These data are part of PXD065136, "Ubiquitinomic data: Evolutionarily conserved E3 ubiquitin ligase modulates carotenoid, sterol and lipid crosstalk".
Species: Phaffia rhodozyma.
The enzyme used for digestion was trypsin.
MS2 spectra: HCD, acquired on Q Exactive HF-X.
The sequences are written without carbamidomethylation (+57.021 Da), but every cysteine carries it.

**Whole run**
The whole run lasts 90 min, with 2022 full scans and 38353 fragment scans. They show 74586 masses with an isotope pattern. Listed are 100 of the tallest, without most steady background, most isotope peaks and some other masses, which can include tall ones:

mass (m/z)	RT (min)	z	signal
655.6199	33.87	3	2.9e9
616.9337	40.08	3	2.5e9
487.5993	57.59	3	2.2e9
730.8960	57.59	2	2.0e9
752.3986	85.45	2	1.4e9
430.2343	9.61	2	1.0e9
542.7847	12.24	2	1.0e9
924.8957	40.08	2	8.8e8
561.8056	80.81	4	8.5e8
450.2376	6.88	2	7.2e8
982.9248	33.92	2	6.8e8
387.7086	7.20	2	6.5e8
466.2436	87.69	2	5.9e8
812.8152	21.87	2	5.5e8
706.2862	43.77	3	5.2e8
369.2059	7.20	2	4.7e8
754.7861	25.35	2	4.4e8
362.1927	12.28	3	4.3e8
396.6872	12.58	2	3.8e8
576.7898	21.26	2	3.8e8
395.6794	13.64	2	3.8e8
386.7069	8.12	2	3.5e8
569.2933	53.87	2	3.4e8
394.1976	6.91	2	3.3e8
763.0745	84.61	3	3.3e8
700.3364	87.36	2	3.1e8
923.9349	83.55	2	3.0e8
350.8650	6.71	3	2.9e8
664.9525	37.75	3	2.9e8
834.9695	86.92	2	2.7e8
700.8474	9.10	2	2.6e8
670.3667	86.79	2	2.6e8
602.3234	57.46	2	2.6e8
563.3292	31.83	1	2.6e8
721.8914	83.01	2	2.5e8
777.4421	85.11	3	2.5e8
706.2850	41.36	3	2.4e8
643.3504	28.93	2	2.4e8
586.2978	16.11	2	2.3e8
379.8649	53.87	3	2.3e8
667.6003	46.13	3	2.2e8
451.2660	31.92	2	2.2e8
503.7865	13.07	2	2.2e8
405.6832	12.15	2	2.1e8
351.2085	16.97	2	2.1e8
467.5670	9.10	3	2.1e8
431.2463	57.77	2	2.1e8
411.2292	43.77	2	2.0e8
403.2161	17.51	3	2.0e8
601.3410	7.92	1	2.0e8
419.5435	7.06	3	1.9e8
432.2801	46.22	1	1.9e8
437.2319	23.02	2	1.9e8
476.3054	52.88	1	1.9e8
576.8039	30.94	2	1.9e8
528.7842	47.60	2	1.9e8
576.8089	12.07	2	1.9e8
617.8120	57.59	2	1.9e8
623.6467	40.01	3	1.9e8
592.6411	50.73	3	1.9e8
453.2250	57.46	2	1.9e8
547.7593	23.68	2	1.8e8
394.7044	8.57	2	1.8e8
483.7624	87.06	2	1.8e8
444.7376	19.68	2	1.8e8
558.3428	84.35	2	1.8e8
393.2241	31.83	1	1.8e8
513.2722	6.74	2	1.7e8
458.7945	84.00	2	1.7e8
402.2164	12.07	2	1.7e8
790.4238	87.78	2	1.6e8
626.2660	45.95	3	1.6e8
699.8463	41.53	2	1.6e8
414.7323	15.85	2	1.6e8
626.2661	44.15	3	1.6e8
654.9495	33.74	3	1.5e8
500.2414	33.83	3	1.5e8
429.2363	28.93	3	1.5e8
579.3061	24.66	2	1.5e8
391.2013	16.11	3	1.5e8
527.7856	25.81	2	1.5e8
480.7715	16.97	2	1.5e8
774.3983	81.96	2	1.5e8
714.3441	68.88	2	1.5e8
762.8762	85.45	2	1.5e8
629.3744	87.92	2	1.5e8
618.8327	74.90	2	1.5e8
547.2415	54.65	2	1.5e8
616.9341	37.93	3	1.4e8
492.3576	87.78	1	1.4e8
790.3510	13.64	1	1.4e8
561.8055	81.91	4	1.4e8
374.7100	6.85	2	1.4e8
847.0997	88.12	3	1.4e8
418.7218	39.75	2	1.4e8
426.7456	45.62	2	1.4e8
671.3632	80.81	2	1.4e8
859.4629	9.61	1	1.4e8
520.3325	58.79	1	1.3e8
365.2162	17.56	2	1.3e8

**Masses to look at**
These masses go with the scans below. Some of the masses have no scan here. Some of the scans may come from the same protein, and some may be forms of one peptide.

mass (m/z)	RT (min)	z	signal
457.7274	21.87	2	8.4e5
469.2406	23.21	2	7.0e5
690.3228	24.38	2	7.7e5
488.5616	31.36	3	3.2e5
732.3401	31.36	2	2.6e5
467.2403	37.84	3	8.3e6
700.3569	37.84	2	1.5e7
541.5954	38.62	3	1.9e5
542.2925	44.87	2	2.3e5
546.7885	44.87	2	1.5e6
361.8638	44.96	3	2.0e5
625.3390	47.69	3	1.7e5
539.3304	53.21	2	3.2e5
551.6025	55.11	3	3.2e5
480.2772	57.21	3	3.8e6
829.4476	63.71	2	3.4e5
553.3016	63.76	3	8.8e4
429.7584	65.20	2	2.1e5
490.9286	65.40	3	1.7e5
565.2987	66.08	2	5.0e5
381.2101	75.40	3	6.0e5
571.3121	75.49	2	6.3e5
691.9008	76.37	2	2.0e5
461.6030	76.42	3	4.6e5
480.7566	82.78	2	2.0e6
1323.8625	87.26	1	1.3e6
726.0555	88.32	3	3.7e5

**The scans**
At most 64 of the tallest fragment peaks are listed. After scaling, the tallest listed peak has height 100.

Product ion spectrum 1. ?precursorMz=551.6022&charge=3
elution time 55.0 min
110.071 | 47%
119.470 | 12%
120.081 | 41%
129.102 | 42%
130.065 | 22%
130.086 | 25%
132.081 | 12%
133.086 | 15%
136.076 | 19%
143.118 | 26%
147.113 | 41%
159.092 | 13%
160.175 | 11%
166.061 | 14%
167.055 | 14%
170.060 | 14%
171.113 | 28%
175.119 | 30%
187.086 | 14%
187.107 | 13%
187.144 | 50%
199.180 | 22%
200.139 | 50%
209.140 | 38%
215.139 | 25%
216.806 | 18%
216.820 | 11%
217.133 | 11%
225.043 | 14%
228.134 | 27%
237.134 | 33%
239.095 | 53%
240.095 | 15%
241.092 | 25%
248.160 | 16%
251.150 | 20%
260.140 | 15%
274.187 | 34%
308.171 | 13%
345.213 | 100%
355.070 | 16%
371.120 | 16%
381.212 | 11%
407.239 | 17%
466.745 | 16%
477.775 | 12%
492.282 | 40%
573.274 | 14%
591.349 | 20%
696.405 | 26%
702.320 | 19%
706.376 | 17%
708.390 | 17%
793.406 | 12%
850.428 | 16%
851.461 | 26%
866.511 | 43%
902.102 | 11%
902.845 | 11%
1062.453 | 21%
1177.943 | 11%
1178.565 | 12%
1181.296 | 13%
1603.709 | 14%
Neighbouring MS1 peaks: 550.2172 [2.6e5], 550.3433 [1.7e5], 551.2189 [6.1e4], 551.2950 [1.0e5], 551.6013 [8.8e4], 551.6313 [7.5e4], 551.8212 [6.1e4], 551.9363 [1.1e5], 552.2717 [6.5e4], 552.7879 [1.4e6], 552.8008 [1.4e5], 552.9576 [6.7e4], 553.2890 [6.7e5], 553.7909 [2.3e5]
Annotation: 147.11 is y1+ +K, 248.16 is y2+ +T, 345.21 is y3+ +P, 492.28 is y4+ +F, 591.35 is y5+ +V, 706.38 is y6+ +D, 793.41 is y7+ +S, 850.43 is y8+ +G, 573.27 is b4+, 702.32 is b5+ +E, 1062.45 is b9+, 129.10 is y1-H2O+, 130.09 is y1-NH3+, 260.14 is a2+, 120.08 is imm F, 159.09 is imm W
Matches:
#1 TWREETGSDVFPTK (confident, 98%)
Further peaks fit a co-eluting peptide: HVAVPLPDVR (2+, m/z 551.82): 175.12 is y1+, 237.13 is b2+, 274.19 is y2+, 308.17 is b3+, 407.24 is b4+, 696.41 is y6+, 866.51 is y8+

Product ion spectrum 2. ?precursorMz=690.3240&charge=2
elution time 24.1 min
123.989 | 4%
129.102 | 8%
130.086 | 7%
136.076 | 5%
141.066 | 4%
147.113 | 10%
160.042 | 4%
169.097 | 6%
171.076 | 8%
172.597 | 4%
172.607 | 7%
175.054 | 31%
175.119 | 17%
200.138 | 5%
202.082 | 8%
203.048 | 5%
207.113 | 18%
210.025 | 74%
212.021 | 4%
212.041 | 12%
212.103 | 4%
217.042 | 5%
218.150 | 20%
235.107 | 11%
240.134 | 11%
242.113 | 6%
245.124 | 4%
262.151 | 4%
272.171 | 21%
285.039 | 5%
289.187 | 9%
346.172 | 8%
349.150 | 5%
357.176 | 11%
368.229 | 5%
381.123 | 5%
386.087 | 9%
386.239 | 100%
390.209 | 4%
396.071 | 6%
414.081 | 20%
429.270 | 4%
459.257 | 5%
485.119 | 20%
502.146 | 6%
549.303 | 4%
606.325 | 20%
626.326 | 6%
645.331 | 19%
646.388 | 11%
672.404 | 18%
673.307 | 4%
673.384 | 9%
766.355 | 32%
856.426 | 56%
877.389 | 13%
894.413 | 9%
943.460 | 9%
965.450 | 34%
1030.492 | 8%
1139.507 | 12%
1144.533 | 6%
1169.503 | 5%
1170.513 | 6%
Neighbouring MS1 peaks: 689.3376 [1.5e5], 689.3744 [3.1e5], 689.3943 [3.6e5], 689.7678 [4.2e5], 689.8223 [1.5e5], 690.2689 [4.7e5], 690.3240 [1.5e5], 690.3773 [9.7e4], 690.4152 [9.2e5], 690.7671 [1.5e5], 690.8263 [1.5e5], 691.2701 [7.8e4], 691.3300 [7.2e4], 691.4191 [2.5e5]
Annotation: 175.12 is y1+ +R, 262.15 is y2+ +S, 390.21 is y4+ +GA, 645.33 is y7+ +PSA, 856.43 is y9+ +PN, 943.46 is y10+ +S, 1030.49 is y11+ +S, 1144.53 is y12+ +N, 235.11 is b2+ +SF, 349.15 is b3+ +N, 245.12 is y2-NH3+, 207.11 is a2+
Matches:
#1 SFNSSPNPSAGASR isolated at M+1 (confident, 99%)

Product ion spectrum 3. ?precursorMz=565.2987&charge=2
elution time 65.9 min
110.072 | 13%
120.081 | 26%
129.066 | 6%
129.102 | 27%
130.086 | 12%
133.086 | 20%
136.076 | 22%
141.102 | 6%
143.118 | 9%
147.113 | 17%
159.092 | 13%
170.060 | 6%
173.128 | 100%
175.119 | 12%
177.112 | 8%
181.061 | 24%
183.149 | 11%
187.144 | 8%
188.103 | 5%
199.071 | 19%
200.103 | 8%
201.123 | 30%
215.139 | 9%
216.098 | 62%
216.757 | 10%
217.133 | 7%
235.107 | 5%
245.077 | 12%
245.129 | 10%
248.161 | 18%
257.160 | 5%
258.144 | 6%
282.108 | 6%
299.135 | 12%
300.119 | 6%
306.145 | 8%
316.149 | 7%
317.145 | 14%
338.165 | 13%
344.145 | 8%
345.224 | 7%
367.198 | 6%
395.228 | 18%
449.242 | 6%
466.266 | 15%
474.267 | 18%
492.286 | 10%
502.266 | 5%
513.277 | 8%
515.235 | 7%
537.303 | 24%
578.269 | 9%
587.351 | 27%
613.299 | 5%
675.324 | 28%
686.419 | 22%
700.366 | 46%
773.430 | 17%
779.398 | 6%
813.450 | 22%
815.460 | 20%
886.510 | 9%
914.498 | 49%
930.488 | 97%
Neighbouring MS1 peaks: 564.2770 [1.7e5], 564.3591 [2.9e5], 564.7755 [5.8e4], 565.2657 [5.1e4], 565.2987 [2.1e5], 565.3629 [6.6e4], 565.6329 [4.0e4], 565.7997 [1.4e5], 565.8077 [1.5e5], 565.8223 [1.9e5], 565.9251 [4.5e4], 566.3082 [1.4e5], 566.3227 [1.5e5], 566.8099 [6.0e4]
Annotation: 147.11 is y1+ +K, 248.16 is y2+ +T, 395.23 is y3+ +F, 466.27 is y4+ +A, 537.30 is y5+ +A, 700.37 is y6+ +Y, 813.45 is y7+ +L, 914.50 is y8+ +T, 216.10 is b2+ +SQ, 317.15 is b3+ +T, 129.10 is y1-H2O+, 130.09 is y1-NH3+, 449.24 is y4-NH3+, 199.07 is b2-NH3+, 299.14 is b3-H2O+, 300.12 is b3-NH3+, 188.10 is a2+, 306.15 is internal YAA, 120.08 is imm F, 136.08 is imm Y
Matches:
#1 SQTLYAAFTK (confident, 99%)
Further peaks fit a co-eluting peptide: TVDEVIEAVR (2+, m/z 565.81): 175.12 is y1+, 201.12 is b2+, 316.15 is b3+, 345.22 is y3+, 474.27 is y4+, 587.35 is y5+, 686.42 is y6+, 815.46 is y7+, 930.49 is y8+

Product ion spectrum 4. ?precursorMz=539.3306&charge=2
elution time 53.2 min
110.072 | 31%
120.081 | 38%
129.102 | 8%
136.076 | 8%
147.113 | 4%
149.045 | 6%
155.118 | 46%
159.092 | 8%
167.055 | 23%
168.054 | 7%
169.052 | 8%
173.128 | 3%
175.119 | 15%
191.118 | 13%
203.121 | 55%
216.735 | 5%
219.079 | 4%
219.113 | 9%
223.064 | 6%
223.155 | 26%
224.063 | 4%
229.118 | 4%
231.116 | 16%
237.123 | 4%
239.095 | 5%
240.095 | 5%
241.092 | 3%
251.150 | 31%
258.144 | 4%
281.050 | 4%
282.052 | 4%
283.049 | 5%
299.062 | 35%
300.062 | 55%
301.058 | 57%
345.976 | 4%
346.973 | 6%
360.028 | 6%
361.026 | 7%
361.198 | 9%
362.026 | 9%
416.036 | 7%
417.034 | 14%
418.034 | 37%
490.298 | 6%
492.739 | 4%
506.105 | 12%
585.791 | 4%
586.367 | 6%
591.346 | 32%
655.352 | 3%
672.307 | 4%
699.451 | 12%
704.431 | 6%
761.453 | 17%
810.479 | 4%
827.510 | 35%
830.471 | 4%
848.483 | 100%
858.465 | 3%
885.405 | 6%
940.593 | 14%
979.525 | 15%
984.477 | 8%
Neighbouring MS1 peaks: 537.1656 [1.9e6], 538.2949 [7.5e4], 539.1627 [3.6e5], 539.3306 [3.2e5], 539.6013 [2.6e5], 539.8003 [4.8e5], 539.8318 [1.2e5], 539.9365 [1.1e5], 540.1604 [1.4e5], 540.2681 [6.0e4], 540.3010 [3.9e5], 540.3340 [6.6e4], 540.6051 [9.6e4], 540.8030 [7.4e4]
Annotation: 175.12 is y1+ +R, 586.37 is y5+, 699.45 is y6+ +I, 827.51 is y7+ +Q, 940.59 is y8+ +L, 251.15 is b2+ +HL, 810.48 is y7-NH3+, 361.20 is b3-H2O+, 223.16 is a2+, 110.07 is imm H
Matches:
#1 HLQILLANR (confident, 99%)
Further peaks fit a co-eluting peptide: VMSGITTTLR (2+, m/z 539.80): 231.12 is b2+, 490.30 is y4+, 591.35 is y5+, 704.43 is y6+, 761.45 is y7+, 848.48 is y8+, 979.53 is y9+

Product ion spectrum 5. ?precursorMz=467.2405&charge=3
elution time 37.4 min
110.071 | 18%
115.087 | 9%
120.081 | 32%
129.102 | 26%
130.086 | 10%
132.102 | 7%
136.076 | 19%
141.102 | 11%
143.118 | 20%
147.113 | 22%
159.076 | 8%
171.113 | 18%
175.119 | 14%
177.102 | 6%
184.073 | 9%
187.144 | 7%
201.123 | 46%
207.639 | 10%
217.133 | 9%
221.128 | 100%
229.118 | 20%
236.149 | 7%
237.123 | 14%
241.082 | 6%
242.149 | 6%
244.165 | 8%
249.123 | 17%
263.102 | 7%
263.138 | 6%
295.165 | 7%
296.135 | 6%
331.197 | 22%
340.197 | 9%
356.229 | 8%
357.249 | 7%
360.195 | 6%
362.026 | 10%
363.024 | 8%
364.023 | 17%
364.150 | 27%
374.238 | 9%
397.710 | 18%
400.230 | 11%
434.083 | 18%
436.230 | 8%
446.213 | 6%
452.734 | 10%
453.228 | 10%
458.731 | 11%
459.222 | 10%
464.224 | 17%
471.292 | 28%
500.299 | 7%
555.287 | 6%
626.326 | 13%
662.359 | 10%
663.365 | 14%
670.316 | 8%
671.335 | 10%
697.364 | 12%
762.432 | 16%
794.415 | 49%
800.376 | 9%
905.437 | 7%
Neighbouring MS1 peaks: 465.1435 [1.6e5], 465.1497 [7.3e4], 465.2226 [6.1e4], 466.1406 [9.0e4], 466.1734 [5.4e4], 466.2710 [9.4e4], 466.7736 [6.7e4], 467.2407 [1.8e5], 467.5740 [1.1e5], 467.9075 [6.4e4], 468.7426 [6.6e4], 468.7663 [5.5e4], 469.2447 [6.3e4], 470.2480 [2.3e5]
Annotation: 147.11 is y1+ +K, 331.20 is y3+ +PS, 555.29 is y5+ +SH, 626.33 is y6+ +A, 697.36 is y7+ +A, 794.42 is y8+ +P, 397.71 is y8++, 249.12 is b2+ +TF, 364.15 is b3+ +D, 129.10 is y1-H2O+, 130.09 is y1-NH3+, 452.73 is y9-H2O++, 453.23 is y9-NH3++, 459.22 is b4-H2O+, 221.13 is a2+, 159.08 is internal AS, 201.12 is internal DL-CO, 229.12 is internal DL, 242.15 is internal LQ, 263.10 is internal FD, 296.14 is internal ASH, 464.22 is internal PAASH, 110.07 is imm H, 120.08 is imm F
Matches:
#1 TFDLQPAASHPSK isolated at M+1 (confident, 99%)

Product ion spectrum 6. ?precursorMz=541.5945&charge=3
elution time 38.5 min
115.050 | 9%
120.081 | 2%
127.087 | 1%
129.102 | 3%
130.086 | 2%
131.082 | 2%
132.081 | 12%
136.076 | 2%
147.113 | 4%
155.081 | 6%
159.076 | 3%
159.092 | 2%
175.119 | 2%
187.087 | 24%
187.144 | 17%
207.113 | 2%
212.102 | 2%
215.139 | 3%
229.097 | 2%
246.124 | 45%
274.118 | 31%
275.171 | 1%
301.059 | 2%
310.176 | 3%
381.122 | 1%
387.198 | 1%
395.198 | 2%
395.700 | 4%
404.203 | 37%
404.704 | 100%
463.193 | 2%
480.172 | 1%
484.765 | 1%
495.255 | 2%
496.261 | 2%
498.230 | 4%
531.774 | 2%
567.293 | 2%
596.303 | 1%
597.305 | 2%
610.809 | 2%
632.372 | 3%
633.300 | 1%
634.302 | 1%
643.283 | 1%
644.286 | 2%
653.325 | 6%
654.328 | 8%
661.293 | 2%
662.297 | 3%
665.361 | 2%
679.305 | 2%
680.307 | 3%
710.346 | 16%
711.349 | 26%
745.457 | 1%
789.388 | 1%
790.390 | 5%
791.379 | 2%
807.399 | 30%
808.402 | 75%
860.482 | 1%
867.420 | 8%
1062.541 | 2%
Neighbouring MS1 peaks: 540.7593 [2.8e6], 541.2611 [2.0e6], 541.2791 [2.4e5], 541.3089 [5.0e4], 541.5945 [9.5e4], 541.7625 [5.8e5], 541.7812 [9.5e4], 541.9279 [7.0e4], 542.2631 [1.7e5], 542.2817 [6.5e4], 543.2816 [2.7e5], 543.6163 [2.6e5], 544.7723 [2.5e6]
Annotation: 175.12 is y1+ +R, 632.37 is y5+, 745.46 is y6+ +L, 860.48 is y7+ +D, 1062.54 is y9+ +SD, 531.77 is y9++, 567.29 is y10++ +A, 610.81 is y11++ +S, 159.08 is b2+ +TG, 131.08 is a2+
Matches:
#1 TGNESASDDLSEIKR isolated at M+1 (probable, 90%)

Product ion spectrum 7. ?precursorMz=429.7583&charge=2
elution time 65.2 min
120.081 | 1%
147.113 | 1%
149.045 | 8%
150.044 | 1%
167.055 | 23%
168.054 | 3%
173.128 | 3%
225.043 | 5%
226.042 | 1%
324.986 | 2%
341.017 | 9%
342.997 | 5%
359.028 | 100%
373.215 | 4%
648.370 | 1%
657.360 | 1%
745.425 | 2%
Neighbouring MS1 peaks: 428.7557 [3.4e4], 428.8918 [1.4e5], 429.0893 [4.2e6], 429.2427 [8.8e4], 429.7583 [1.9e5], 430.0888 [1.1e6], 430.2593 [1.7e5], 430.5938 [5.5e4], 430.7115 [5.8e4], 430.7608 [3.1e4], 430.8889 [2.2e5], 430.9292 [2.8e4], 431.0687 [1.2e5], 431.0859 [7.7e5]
Annotation: 147.11 is y1+ +K, 648.37 is y5+, 745.43 is y6+ +P, 373.22 is y6++
Matches:
#1 IPWTLTK (probable, 90%)

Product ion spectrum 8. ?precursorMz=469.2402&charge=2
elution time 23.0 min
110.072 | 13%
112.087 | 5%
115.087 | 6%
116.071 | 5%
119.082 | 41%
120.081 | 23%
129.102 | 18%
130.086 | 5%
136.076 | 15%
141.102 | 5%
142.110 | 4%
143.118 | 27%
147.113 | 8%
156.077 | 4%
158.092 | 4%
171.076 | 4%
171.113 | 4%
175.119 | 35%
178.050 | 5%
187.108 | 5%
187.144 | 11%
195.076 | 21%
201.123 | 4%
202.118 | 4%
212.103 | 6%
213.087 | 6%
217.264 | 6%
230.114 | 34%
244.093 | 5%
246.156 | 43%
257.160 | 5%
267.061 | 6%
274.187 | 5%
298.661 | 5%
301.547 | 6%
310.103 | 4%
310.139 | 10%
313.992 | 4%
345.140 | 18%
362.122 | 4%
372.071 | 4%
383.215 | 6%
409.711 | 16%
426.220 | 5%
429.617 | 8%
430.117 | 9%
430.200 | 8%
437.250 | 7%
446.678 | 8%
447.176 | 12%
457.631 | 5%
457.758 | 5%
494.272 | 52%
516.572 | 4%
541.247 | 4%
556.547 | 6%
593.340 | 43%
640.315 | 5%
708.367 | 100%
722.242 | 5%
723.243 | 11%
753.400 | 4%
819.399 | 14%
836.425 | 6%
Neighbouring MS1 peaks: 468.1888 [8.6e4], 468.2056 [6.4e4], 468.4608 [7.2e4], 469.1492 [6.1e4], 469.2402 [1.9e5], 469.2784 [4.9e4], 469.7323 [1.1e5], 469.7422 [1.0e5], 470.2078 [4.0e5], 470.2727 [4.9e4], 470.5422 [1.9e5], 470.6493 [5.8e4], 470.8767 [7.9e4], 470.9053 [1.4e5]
Annotation: 175.12 is y1+ +R, 274.19 is y2+ +V, 437.25 is y3+ +Y, 494.27 is y4+ +G, 593.34 is y5+ +V, 708.37 is y6+ +D, 836.43 is y7+ +Q, 230.11 is b2+ +TQ, 345.14 is b3+ +D, 158.09 is y1-NH3+, 257.16 is y2-NH3+, 819.40 is y7-NH3+, 409.71 is y7-H2O++, 212.10 is b2-H2O+, 213.09 is b2-NH3+, 202.12 is a2+, 244.09 is internal QD, 112.09 is imm R-NH3, 136.08 is imm Y
Matches:
#1 TQDVGYVR (confident, 99%)

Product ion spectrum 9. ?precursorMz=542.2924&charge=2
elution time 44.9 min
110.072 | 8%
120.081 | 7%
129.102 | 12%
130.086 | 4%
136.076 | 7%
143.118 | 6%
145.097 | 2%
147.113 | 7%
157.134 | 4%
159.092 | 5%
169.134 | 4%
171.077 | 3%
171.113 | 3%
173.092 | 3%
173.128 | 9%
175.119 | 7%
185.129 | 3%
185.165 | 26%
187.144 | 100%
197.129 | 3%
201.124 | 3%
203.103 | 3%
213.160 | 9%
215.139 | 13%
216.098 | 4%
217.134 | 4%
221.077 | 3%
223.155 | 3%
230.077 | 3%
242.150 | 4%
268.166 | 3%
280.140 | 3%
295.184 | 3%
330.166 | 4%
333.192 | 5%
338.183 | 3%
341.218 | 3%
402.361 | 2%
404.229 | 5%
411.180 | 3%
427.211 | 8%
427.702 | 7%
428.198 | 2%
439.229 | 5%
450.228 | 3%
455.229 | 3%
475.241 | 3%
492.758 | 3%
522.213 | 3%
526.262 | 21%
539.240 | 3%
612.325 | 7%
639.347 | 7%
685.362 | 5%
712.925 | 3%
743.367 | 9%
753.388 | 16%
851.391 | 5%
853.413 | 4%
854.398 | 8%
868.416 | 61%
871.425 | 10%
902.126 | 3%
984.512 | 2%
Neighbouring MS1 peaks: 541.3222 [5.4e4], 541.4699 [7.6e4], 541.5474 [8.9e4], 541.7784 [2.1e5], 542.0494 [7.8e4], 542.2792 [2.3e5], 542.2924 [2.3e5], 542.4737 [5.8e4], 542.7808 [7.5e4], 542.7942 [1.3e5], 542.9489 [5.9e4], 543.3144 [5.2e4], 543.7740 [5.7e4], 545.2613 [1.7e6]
Annotation: 147.11 is y1+ +K, 333.19 is y2+ +W, 404.23 is y3+ +A, 612.33 is y5+ +AH, 743.37 is y6+ +M, 871.43 is y7+ +Q, 984.51 is y8+ +L, 492.76 is y8++, 213.16 is b2+ +VL, 341.22 is b3+ +Q, 129.10 is y1-H2O+, 130.09 is y1-NH3+, 854.40 is y7-NH3+, 427.70 is y7-NH3++, 455.23 is b4-NH3+, 185.17 is a2+, 280.14 is internal AHA, 411.18 is internal MAHA, 110.07 is imm H, 159.09 is imm W
Matches:
#1 VLQMAHAWK (confident, 99%)
Further peaks fit a co-eluting peptide: TIDNLSTYR (2+, m/z 541.78): 175.12 is y1+, 215.14 is b2+, 330.17 is b3+, 338.18 is y2+, 439.23 is y3+, 526.26 is y4+, 639.35 is y5+, 753.39 is y6+, 868.42 is y7+

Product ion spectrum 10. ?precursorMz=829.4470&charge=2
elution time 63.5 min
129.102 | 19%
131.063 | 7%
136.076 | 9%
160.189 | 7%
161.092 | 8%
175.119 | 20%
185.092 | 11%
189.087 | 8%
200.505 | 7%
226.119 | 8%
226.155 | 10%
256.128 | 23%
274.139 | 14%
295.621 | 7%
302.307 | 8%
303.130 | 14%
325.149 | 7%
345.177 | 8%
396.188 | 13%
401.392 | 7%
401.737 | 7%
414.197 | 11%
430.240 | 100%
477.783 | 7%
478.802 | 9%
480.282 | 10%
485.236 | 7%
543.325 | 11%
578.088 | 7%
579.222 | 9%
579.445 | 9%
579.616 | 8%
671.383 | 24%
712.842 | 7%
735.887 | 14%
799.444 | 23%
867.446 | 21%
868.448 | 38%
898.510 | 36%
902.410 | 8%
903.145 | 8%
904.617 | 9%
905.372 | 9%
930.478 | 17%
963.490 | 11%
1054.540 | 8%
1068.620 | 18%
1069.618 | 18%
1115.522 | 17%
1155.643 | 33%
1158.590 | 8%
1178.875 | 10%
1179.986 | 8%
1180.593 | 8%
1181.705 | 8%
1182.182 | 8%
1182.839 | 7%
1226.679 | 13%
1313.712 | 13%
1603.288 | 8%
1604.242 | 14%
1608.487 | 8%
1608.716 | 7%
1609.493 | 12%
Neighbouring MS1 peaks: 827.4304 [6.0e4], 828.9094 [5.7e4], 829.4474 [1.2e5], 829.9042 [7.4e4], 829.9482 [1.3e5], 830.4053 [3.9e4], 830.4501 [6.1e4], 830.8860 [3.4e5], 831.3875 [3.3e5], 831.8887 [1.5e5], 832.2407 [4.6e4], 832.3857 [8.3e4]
Annotation: 175.12 is y1+ +R, 430.24 is y4+ +PAS, 543.33 is y5+ +I, 671.38 is y7+ +GA, 799.44 is y8+ +Q, 898.51 is y9+ +V, 1068.62 is y11+ +GI, 1155.64 is y12+ +S, 1226.68 is y13+ +A, 1313.71 is y14+ +S, 274.14 is b3+ +TTA, 345.18 is b4+ +A, 185.09 is b2-H2O+, 256.13 is b3-H2O+, 414.20 is b5-H2O+, 485.24 is b6-H2O+, 303.13 is internal SASG, 1069.62 is y11+ isotope
Matches:
#1 TTAASASGIVQGAIPASR (confident, 99%)

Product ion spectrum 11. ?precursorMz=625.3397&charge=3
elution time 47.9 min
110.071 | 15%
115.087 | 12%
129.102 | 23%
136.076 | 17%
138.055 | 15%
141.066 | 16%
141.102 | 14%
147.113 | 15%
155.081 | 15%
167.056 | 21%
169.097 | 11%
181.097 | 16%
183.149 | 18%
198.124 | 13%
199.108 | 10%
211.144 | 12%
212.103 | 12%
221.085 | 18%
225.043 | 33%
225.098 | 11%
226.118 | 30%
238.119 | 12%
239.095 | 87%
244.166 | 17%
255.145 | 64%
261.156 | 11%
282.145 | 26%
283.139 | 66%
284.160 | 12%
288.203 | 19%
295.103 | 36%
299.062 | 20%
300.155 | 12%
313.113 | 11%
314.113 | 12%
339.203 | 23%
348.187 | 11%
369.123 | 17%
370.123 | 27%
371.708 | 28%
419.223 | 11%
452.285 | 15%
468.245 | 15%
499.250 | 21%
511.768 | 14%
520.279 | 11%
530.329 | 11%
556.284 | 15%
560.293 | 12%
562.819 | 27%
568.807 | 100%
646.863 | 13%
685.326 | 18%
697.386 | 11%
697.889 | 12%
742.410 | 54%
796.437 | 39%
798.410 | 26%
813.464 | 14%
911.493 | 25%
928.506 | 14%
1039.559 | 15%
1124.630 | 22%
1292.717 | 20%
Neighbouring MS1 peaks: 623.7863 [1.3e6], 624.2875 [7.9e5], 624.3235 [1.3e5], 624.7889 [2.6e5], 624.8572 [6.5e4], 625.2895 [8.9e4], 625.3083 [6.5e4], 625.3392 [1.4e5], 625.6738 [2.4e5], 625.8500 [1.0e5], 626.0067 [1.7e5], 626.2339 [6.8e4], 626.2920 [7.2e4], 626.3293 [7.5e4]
Annotation: 147.11 is y1+ +K, 244.17 is y2+ +P, 530.33 is y5+ +ASK, 742.41 is y7+ +PD, 371.71 is y7++, 928.51 is y9+ +SV, 1124.63 is y11+ +PV, 562.82 is y11++, 1292.72 is y13+ +PA, 646.86 is y13++, 697.39 is y14++ +T, 796.44 is y16++ +PT, 212.10 is b3+ +GGP, 283.14 is b4+ +A, 129.10 is y1-H2O+, 255.15 is a4+, 226.12 is internal GPA, 282.15 is internal PTT-H2O, 284.16 is internal PVS, 300.16 is internal PTT, 468.25 is internal PAPTT, 499.25 is internal PDASK, 697.89 is y14++ isotope
Matches:
#1 GGPAPTTPAPVSVPDASKPK (confident, 99%)

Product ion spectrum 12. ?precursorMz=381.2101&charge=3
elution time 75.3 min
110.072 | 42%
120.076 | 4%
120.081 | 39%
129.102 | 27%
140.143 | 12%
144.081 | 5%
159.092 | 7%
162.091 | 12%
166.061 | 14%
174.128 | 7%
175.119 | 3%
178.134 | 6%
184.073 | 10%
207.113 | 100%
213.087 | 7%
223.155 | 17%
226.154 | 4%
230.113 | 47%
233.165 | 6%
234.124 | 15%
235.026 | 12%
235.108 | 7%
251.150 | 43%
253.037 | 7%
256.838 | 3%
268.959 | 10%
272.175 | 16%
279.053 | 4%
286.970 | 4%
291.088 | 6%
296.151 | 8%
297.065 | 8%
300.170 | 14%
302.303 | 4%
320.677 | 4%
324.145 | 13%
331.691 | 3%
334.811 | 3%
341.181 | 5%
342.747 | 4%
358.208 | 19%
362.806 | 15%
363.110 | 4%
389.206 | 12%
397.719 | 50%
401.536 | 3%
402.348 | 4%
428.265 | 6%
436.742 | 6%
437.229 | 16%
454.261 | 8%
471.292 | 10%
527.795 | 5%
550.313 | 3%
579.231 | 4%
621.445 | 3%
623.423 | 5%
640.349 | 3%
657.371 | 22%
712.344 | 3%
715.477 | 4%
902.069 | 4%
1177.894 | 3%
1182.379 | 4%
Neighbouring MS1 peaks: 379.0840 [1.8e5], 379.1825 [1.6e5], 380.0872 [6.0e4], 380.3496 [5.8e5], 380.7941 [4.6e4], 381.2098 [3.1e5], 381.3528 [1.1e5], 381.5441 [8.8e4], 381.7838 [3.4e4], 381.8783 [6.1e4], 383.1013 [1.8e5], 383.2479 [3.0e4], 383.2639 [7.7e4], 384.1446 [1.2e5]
Annotation: 230.11 is y2+ +PN, 358.21 is y3+ +K, 471.29 is y4+ +I, 657.37 is y5+ +W, 397.72 is y6++ +H, 454.26 is y7++ +L, 527.80 is y8++ +F, 235.11 is b2+ +SF, 213.09 is y2-NH3+, 341.18 is y3-NH3+, 640.35 is y5-NH3+, 320.68 is y5-NH3++, 389.21 is y6-NH3++, 234.12 is b4-H2O++, 207.11 is a2+, 223.16 is internal LH-CO, 226.15 is internal KP, 251.15 is internal LH, 272.18 is internal WI-CO, 296.15 is internal HW-CO, 300.17 is internal WI, 324.15 is internal HW, 428.27 is internal WIK, 437.23 is internal LHW, 550.31 is internal LHWI, 110.07 is imm H, 120.08 is imm F, 159.09 is imm W
Matches:
#1 SFLHWIKPN (confident, 99%)

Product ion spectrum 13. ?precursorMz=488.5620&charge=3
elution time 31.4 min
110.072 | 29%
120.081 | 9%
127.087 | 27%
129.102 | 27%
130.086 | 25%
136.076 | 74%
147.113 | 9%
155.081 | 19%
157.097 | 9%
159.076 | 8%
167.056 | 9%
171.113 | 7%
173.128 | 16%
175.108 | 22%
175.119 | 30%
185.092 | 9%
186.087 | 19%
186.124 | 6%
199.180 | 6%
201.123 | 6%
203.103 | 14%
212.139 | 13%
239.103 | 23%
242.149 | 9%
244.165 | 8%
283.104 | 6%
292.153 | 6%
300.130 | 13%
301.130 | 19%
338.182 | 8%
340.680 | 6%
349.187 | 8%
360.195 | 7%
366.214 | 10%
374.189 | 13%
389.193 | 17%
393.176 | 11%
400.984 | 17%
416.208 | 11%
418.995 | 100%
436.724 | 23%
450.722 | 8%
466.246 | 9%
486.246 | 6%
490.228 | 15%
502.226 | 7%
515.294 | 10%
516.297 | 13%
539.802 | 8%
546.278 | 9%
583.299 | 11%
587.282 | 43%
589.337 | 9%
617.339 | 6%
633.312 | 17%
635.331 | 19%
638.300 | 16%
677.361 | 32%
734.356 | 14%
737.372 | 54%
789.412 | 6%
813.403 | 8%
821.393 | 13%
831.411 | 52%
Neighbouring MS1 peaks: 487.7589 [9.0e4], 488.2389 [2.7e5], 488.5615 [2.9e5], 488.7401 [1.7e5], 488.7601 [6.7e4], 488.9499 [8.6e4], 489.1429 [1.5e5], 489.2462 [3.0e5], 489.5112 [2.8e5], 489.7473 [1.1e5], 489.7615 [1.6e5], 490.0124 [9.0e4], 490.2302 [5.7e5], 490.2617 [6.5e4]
Annotation: 175.12 is y1+ +R, 546.28 is y4+ +SFH, 633.31 is y5+ +S, 734.36 is y6+ +T, 831.41 is y7+ +P, 416.21 is y7++, 203.10 is b2+ +TT, 502.23 is b5+ +GQN, 813.40 is y7-H2O+, 185.09 is b2-H2O+, 175.11 is a2+, 300.13 is internal GQN, 110.07 is imm H, 120.08 is imm F
Matches:
#1 TTGQNMPTSSFHR (confident, 99%)

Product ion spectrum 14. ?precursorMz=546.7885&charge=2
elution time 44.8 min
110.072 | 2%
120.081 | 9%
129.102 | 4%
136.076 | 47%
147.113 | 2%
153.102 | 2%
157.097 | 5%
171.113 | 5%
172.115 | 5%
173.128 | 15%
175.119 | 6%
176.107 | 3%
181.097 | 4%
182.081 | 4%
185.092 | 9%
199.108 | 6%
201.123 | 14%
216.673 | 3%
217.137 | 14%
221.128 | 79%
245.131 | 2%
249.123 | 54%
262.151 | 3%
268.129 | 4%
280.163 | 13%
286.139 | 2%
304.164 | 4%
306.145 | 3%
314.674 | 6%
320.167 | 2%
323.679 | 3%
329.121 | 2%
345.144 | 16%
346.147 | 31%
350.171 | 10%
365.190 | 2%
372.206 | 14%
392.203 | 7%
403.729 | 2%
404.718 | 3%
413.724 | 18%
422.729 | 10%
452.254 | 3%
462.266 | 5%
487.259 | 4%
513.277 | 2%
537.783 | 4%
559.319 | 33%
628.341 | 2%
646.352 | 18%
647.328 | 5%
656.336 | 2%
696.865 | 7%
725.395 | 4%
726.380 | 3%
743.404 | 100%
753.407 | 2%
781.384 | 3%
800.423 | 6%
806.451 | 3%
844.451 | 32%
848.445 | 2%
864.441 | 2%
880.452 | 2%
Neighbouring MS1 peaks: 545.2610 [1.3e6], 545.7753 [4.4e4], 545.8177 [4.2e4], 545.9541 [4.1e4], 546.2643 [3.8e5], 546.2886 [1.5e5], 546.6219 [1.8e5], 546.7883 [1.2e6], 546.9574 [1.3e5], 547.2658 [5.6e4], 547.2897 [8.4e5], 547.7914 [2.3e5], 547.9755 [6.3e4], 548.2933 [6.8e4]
Annotation: 175.12 is y1+ +R, 262.15 is y2+ +S, 462.27 is y4+ +SL, 559.32 is y5+ +P, 280.16 is y5++, 646.35 is y6+ +S, 323.68 is y6++, 743.40 is y7+ +P, 372.21 is y7++, 844.45 is y8+ +T, 422.73 is y8++, 249.12 is b2+ +TF, 350.17 is b3+ +T, 628.34 is y6-H2O+, 314.67 is y6-H2O++, 725.40 is y7-H2O+, 726.38 is y7-NH3+, 413.72 is y8-H2O++, 487.26 is y9-H2O++, 221.13 is a2+, 537.78 is prec-H2O++, 157.10 is internal PS-CO, 171.11 is internal TP-CO, 173.13 is internal SL-CO, 181.10 is internal TP-H2O, 185.09 is internal PS, 199.11 is internal TP, 201.12 is internal SL, 268.13 is internal TPS-H2O, 286.14 is internal TPS, 120.08 is imm F
Matches:
#1 TFTPSPSLSR (confident, 99%)

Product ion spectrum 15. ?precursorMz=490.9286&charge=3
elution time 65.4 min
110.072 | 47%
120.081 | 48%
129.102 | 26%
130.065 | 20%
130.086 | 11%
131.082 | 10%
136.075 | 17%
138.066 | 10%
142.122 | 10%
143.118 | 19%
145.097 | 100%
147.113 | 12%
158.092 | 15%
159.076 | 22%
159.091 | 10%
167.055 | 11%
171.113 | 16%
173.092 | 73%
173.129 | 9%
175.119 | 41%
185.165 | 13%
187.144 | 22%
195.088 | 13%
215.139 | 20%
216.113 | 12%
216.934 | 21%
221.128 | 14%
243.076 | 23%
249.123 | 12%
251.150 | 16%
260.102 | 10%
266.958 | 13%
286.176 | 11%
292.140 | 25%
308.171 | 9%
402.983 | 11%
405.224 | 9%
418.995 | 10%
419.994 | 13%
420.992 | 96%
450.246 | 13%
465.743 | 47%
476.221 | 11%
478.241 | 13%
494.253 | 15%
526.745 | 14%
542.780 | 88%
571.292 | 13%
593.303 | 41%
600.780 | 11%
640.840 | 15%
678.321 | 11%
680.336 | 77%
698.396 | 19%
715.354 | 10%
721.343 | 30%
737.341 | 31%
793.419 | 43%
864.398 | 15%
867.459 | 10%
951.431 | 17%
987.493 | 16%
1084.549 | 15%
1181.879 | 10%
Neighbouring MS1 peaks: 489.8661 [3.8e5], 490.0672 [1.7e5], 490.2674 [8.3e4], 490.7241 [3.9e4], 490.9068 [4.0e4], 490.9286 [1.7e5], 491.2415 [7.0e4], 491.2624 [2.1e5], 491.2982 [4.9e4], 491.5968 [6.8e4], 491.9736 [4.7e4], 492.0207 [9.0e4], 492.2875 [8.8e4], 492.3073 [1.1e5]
Annotation: 175.12 is y1+ +R, 450.25 is y4+ +AFG, 680.34 is y6+ +TE, 793.42 is y7+ +I, 465.74 is y8++ +H, 987.49 is y9+ +G, 494.25 is y9++, 1084.55 is y10+ +P, 542.78 is y10++, 593.30 is y11++ +T, 173.09 is b2+ +TA, 286.18 is b3+ +L, 158.09 is y1-NH3+, 640.84 is y12-H2O++, 145.10 is a2+, 187.14 is internal LT-CO, 195.09 is internal GH, 215.14 is internal LT, 251.15 is internal HI, 292.14 is internal PGH, 308.17 is internal GHI, 405.22 is internal PGHI, 110.07 is imm H, 120.08 is imm F
Matches:
#1 TALTPGHITEAFGR (confident, 99%)

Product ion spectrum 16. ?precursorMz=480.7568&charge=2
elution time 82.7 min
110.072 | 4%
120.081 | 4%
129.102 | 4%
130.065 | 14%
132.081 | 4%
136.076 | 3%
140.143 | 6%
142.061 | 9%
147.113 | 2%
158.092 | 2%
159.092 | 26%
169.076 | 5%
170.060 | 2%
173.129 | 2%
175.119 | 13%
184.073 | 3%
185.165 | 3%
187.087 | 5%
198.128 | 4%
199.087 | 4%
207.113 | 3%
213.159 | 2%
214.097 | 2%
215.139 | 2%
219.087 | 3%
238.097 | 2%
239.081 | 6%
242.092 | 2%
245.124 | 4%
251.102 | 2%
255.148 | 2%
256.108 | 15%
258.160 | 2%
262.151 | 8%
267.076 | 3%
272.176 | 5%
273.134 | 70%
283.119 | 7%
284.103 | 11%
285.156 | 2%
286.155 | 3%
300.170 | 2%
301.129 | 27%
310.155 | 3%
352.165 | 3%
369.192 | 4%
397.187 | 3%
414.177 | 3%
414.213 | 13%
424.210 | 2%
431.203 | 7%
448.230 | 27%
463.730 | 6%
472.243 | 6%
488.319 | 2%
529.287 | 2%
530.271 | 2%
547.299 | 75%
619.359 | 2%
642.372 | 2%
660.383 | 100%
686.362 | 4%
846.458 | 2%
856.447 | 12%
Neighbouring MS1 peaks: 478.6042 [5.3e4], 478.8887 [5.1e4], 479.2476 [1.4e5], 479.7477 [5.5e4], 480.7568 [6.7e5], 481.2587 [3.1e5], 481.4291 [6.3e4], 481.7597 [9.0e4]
Annotation: 175.12 is y1+ +R, 262.15 is y2+ +S, 448.23 is y3+ +W, 547.30 is y4+ +V, 660.38 is y5+ +I, 846.46 is y6+ +W, 301.13 is b2+ +NW, 414.21 is b3+ +I, 158.09 is y1-NH3+, 245.12 is y2-NH3+, 431.20 is y3-NH3+, 529.29 is y4-H2O+, 530.27 is y4-NH3+, 642.37 is y5-H2O+, 283.12 is b2-H2O+, 284.10 is b2-NH3+, 397.19 is b3-NH3+, 273.13 is a2+, 472.24 is prec-NH3++, 185.17 is internal IV-CO, 213.16 is internal IV, 258.16 is internal VW-CO, 272.18 is internal WI-CO, 286.16 is internal VW, 300.17 is internal WI, 159.09 is imm W
Matches:
#1 NWIVWSR (confident, 99%)

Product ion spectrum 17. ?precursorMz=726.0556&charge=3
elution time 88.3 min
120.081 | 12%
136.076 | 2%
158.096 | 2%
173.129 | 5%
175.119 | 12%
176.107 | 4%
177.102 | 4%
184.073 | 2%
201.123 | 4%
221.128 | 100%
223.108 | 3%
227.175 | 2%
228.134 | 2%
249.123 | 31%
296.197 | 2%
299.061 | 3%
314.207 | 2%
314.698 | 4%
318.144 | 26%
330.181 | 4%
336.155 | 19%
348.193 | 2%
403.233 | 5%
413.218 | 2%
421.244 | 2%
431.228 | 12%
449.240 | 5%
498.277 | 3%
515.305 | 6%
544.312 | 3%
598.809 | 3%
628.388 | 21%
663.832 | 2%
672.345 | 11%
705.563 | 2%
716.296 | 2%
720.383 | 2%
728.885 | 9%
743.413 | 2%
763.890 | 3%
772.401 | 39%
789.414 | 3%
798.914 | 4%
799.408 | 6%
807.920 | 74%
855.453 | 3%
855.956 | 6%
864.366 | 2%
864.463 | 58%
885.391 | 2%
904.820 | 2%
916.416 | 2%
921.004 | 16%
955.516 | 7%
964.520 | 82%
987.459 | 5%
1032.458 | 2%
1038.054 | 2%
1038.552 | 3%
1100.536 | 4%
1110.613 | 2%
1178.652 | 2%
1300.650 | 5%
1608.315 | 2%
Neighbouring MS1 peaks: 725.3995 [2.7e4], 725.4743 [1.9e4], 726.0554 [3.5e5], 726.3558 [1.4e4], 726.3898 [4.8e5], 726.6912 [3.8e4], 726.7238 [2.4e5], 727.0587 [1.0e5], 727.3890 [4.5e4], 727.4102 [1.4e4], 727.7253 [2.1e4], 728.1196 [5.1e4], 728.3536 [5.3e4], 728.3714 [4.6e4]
Annotation: 175.12 is y1+ +R, 515.31 is y4+ +PSR, 628.39 is y5+ +I, 314.70 is y5++, 743.41 is y6+ +D, 598.81 is y10++, 672.35 is y11++ +F, 728.89 is y12++ +L, 772.40 is y13++ +S, 807.92 is y14++ +A, 864.46 is y15++ +L, 921.00 is y16++ +L, 964.52 is y17++ +S, 1038.05 is y18++ +F, 249.12 is b2+ +TF, 336.16 is b3+ +S, 449.24 is b4+ +L, 498.28 is y4-NH3+, 663.83 is y11-NH3++, 763.89 is y13-NH3++, 798.91 is y14-H2O++, 799.41 is y14-NH3++, 855.45 is y15-H2O++, 855.96 is y15-NH3++, 955.52 is y17-H2O++, 318.14 is b3-H2O+, 431.23 is b4-H2O+, 544.31 is b5-H2O+, 221.13 is a2+, 421.24 is a4+, 173.13 is internal SL-CO, 201.12 is internal SL, 227.18 is internal LL, 296.20 is internal SLL-H2O, 314.21 is internal SLL, 330.18 is internal FSL-H2O, 348.19 is internal FSL, 120.08 is imm F, 1038.55 is y18++ isotope
Matches:
#1 TFSLLASLFQSTHDIPSRR (confident, 99%)

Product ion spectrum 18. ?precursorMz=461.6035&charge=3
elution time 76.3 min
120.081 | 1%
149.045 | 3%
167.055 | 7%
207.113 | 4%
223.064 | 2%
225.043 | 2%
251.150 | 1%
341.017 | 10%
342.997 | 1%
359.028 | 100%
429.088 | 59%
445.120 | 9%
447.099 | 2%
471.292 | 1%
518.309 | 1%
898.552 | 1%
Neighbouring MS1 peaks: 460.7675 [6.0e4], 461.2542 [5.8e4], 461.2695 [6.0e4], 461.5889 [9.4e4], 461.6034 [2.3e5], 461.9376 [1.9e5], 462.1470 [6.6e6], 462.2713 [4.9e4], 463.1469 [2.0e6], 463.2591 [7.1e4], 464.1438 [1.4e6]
Against scan 12, the neutral mass is about 241.18 Da heavier. Shifted by that mass, divided by the ion's charge: that scan's y2+ to 471.29 (y4+ here), y5+ to 898.55 (y7+ here), y6++ to 518.31 (y8++ here).
Annotation: 471.29 is y4+, 898.55 is y7+ +WIK, 518.31 is y8++ +H, 207.11 is a2+, 120.08 is imm F
Matches:
#1 SFLHWIKPNLK (probable, 90%)

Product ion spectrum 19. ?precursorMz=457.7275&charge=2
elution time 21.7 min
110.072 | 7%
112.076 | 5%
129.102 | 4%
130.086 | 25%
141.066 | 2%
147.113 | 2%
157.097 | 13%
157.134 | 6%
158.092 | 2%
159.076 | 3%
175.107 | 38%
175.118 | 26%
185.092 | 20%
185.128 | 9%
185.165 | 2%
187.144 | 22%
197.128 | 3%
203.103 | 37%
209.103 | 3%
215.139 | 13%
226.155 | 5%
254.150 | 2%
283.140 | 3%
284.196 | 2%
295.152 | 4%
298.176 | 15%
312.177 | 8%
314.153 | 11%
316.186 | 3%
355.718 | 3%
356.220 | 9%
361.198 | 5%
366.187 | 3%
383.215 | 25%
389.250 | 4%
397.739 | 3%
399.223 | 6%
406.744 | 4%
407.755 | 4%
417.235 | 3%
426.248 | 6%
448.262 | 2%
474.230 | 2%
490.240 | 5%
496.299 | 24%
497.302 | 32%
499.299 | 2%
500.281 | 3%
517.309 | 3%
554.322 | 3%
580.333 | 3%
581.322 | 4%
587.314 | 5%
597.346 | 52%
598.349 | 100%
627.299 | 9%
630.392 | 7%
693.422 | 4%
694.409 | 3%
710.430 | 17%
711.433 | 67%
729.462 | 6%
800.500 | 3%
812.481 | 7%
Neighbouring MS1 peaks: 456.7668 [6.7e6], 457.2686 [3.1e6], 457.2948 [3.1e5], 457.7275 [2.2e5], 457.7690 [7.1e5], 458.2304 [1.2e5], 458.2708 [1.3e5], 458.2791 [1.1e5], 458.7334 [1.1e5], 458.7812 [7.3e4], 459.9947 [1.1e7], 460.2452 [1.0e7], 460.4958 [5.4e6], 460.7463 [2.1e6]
Annotation: 175.12 is y1+ +R, 361.20 is y2+ +W, 490.24 is y3+ +E, 627.30 is y4+ +H, 314.15 is y4++, 158.09 is y1-NH3+, 110.07 is imm H
Matches:
#1 SSIHEWR (probable, 90%)
Further peaks fit a co-eluting peptide: TTITIAHR (2+, m/z 456.77): 203.10 is b2+, 312.18 is y2+, 316.19 is b3+, 383.22 is y3+, 417.24 is b4+, 496.30 is y4+, 597.35 is y5+, 710.43 is y6+

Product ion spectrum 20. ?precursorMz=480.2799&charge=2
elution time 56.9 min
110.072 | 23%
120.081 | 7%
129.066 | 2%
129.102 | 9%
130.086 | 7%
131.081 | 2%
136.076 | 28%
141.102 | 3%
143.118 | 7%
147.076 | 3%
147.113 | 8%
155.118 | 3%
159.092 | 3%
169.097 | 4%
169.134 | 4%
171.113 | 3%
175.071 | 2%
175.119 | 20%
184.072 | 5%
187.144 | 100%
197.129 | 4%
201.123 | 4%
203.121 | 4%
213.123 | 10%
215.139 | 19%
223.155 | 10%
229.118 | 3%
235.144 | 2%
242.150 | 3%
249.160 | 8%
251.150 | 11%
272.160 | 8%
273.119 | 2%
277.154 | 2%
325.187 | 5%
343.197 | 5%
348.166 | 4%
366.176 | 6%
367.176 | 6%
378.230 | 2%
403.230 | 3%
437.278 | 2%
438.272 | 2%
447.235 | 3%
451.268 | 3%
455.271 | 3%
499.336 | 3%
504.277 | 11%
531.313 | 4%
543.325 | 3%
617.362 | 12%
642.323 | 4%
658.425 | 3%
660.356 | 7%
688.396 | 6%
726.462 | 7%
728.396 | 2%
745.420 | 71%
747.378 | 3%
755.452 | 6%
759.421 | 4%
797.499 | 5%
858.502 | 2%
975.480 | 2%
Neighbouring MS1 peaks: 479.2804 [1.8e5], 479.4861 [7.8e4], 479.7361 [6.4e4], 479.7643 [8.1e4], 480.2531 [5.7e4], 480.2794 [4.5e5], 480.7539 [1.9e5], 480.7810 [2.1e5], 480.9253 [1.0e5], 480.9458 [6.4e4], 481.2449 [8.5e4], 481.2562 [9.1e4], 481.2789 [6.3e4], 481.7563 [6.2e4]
Annotation: nothing assigned
Matches: none found
A peptide near this m/z would explain some peaks: HLDLYANIRPVK (3+, m/z 480.28): 147.11 is y1+, 251.15 is b2+, 366.18 is b3+, 499.34 is y4+, 642.32 is b5+, 726.46 is y6+, 797.50 is y7+

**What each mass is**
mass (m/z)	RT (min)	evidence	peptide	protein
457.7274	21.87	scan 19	SSIHEWR	Pre-mRNA-splicing factor CLF1 (A0A0F7SQ13)
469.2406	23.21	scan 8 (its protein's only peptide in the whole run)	TQDVGYVR	Uncharacterized conserved protein (A0A0F7SWA9) (rests on one peptide)
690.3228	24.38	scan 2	SFNSSPNPSAGASR isolated at M+1	Actin cytoskeleton-regulatory complex protein PAN1 (A0A0F7SIR3)
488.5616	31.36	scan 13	TTGQNMPTSSFHR	Adaptor protein Enigma and related PDZ-LIM proteins (A0A0F7SKN1)
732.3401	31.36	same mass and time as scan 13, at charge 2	TTGQNMPTSSFHR	Adaptor protein Enigma and related PDZ-LIM proteins (A0A0F7SKN1)
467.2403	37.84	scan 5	TFDLQPAASHPSK isolated at M+1	Uncharacterized conserved protein (A0A0F7SKE1)
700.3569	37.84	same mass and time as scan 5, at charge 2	TFDLQPAASHPSK isolated at M+1	Uncharacterized conserved protein (A0A0F7SKE1)
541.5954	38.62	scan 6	TGNESASDDLSEIKR isolated at M+1	Actin cytoskeleton-regulatory complex protein PAN1 (A0A0F7SIR3)
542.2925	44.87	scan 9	VLQMAHAWK	Pre-mRNA-splicing factor CLF1 (A0A0F7SQ13)
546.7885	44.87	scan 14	TFTPSPSLSR	Adaptor protein Enigma and related PDZ-LIM proteins (A0A0F7SKN1)
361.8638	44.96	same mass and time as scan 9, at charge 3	VLQMAHAWK	Pre-mRNA-splicing factor CLF1 (A0A0F7SQ13)
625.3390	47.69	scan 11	GGPAPTTPAPVSVPDASKPK	Actin cytoskeleton-regulatory complex protein PAN1 (A0A0F7SIR3)
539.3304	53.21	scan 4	HLQILLANR	Uncharacterized conserved protein (A0A0F7SKE1)
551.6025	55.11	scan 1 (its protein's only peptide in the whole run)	TWREETGSDVFPTK	Predicted component of NuA3 histone acetyltransferase complex (A0A0F7SXE5) (rests on one peptide)
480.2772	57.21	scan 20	not assigned	-
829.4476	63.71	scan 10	TTAASASGIVQGAIPASR	Adaptor protein Enigma and related PDZ-LIM proteins (A0A0F7SKN1)
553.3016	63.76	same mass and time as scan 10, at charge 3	TTAASASGIVQGAIPASR	Adaptor protein Enigma and related PDZ-LIM proteins (A0A0F7SKN1)
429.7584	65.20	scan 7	IPWTLTK	Actin cytoskeleton-regulatory complex protein PAN1 (A0A0F7SIR3)
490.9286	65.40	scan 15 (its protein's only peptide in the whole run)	TALTPGHITEAFGR	Histone acetyltransferase PCAF/SAGA, subunit SUPT3H/SPT3 (A0A0F7SJL5) (rests on one peptide)
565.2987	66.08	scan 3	SQTLYAAFTK	Pre-mRNA-splicing factor CLF1 (A0A0F7SQ13)
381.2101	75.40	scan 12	SFLHWIKPN	Uncharacterized conserved protein (A0A0F7SKE1)
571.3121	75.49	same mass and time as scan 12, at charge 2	SFLHWIKPN	Uncharacterized conserved protein (A0A0F7SKE1)
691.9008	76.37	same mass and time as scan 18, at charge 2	SFLHWIKPNLK	Uncharacterized conserved protein (A0A0F7SKE1)
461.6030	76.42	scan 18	SFLHWIKPNLK	Uncharacterized conserved protein (A0A0F7SKE1)
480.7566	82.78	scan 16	NWIVWSR	Pre-mRNA-splicing factor CLF1 (A0A0F7SQ13)
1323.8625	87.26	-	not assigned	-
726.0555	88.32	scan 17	TFSLLASLFQSTHDIPSRR	Uncharacterized conserved protein (A0A0F7SKE1)

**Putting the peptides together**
- Scans 2, 6, 7 and 11: 4 peptides of Actin cytoskeleton-regulatory complex protein PAN1 (A0A0F7SIR3, Phaffia rhodozyma). These scans cover residues 179-185, 313-326, 357-371 and 651-670 of its 1803 residues.
- Scans 3, 9, 16 and 19: 4 peptides of Pre-mRNA-splicing factor CLF1 (A0A0F7SQ13, Phaffia rhodozyma). These scans cover residues 72-78, 210-216, 284-293 and 677-685 of its 743 residues.
- Scans 4, 5, 12, 17 and 18: 5 peptides of Uncharacterized conserved protein (A0A0F7SKE1, Phaffia rhodozyma). These scans cover residues 95-105, 1692-1700, 1817-1829 and 2022-2040 of its 2314 residues.
- Scans 10, 13 and 14: 3 peptides of Adaptor protein Enigma and related PDZ-LIM proteins (A0A0F7SKN1, Phaffia rhodozyma). These scans cover residues 2-19, 388-397 and 906-918 of its 1426 residues.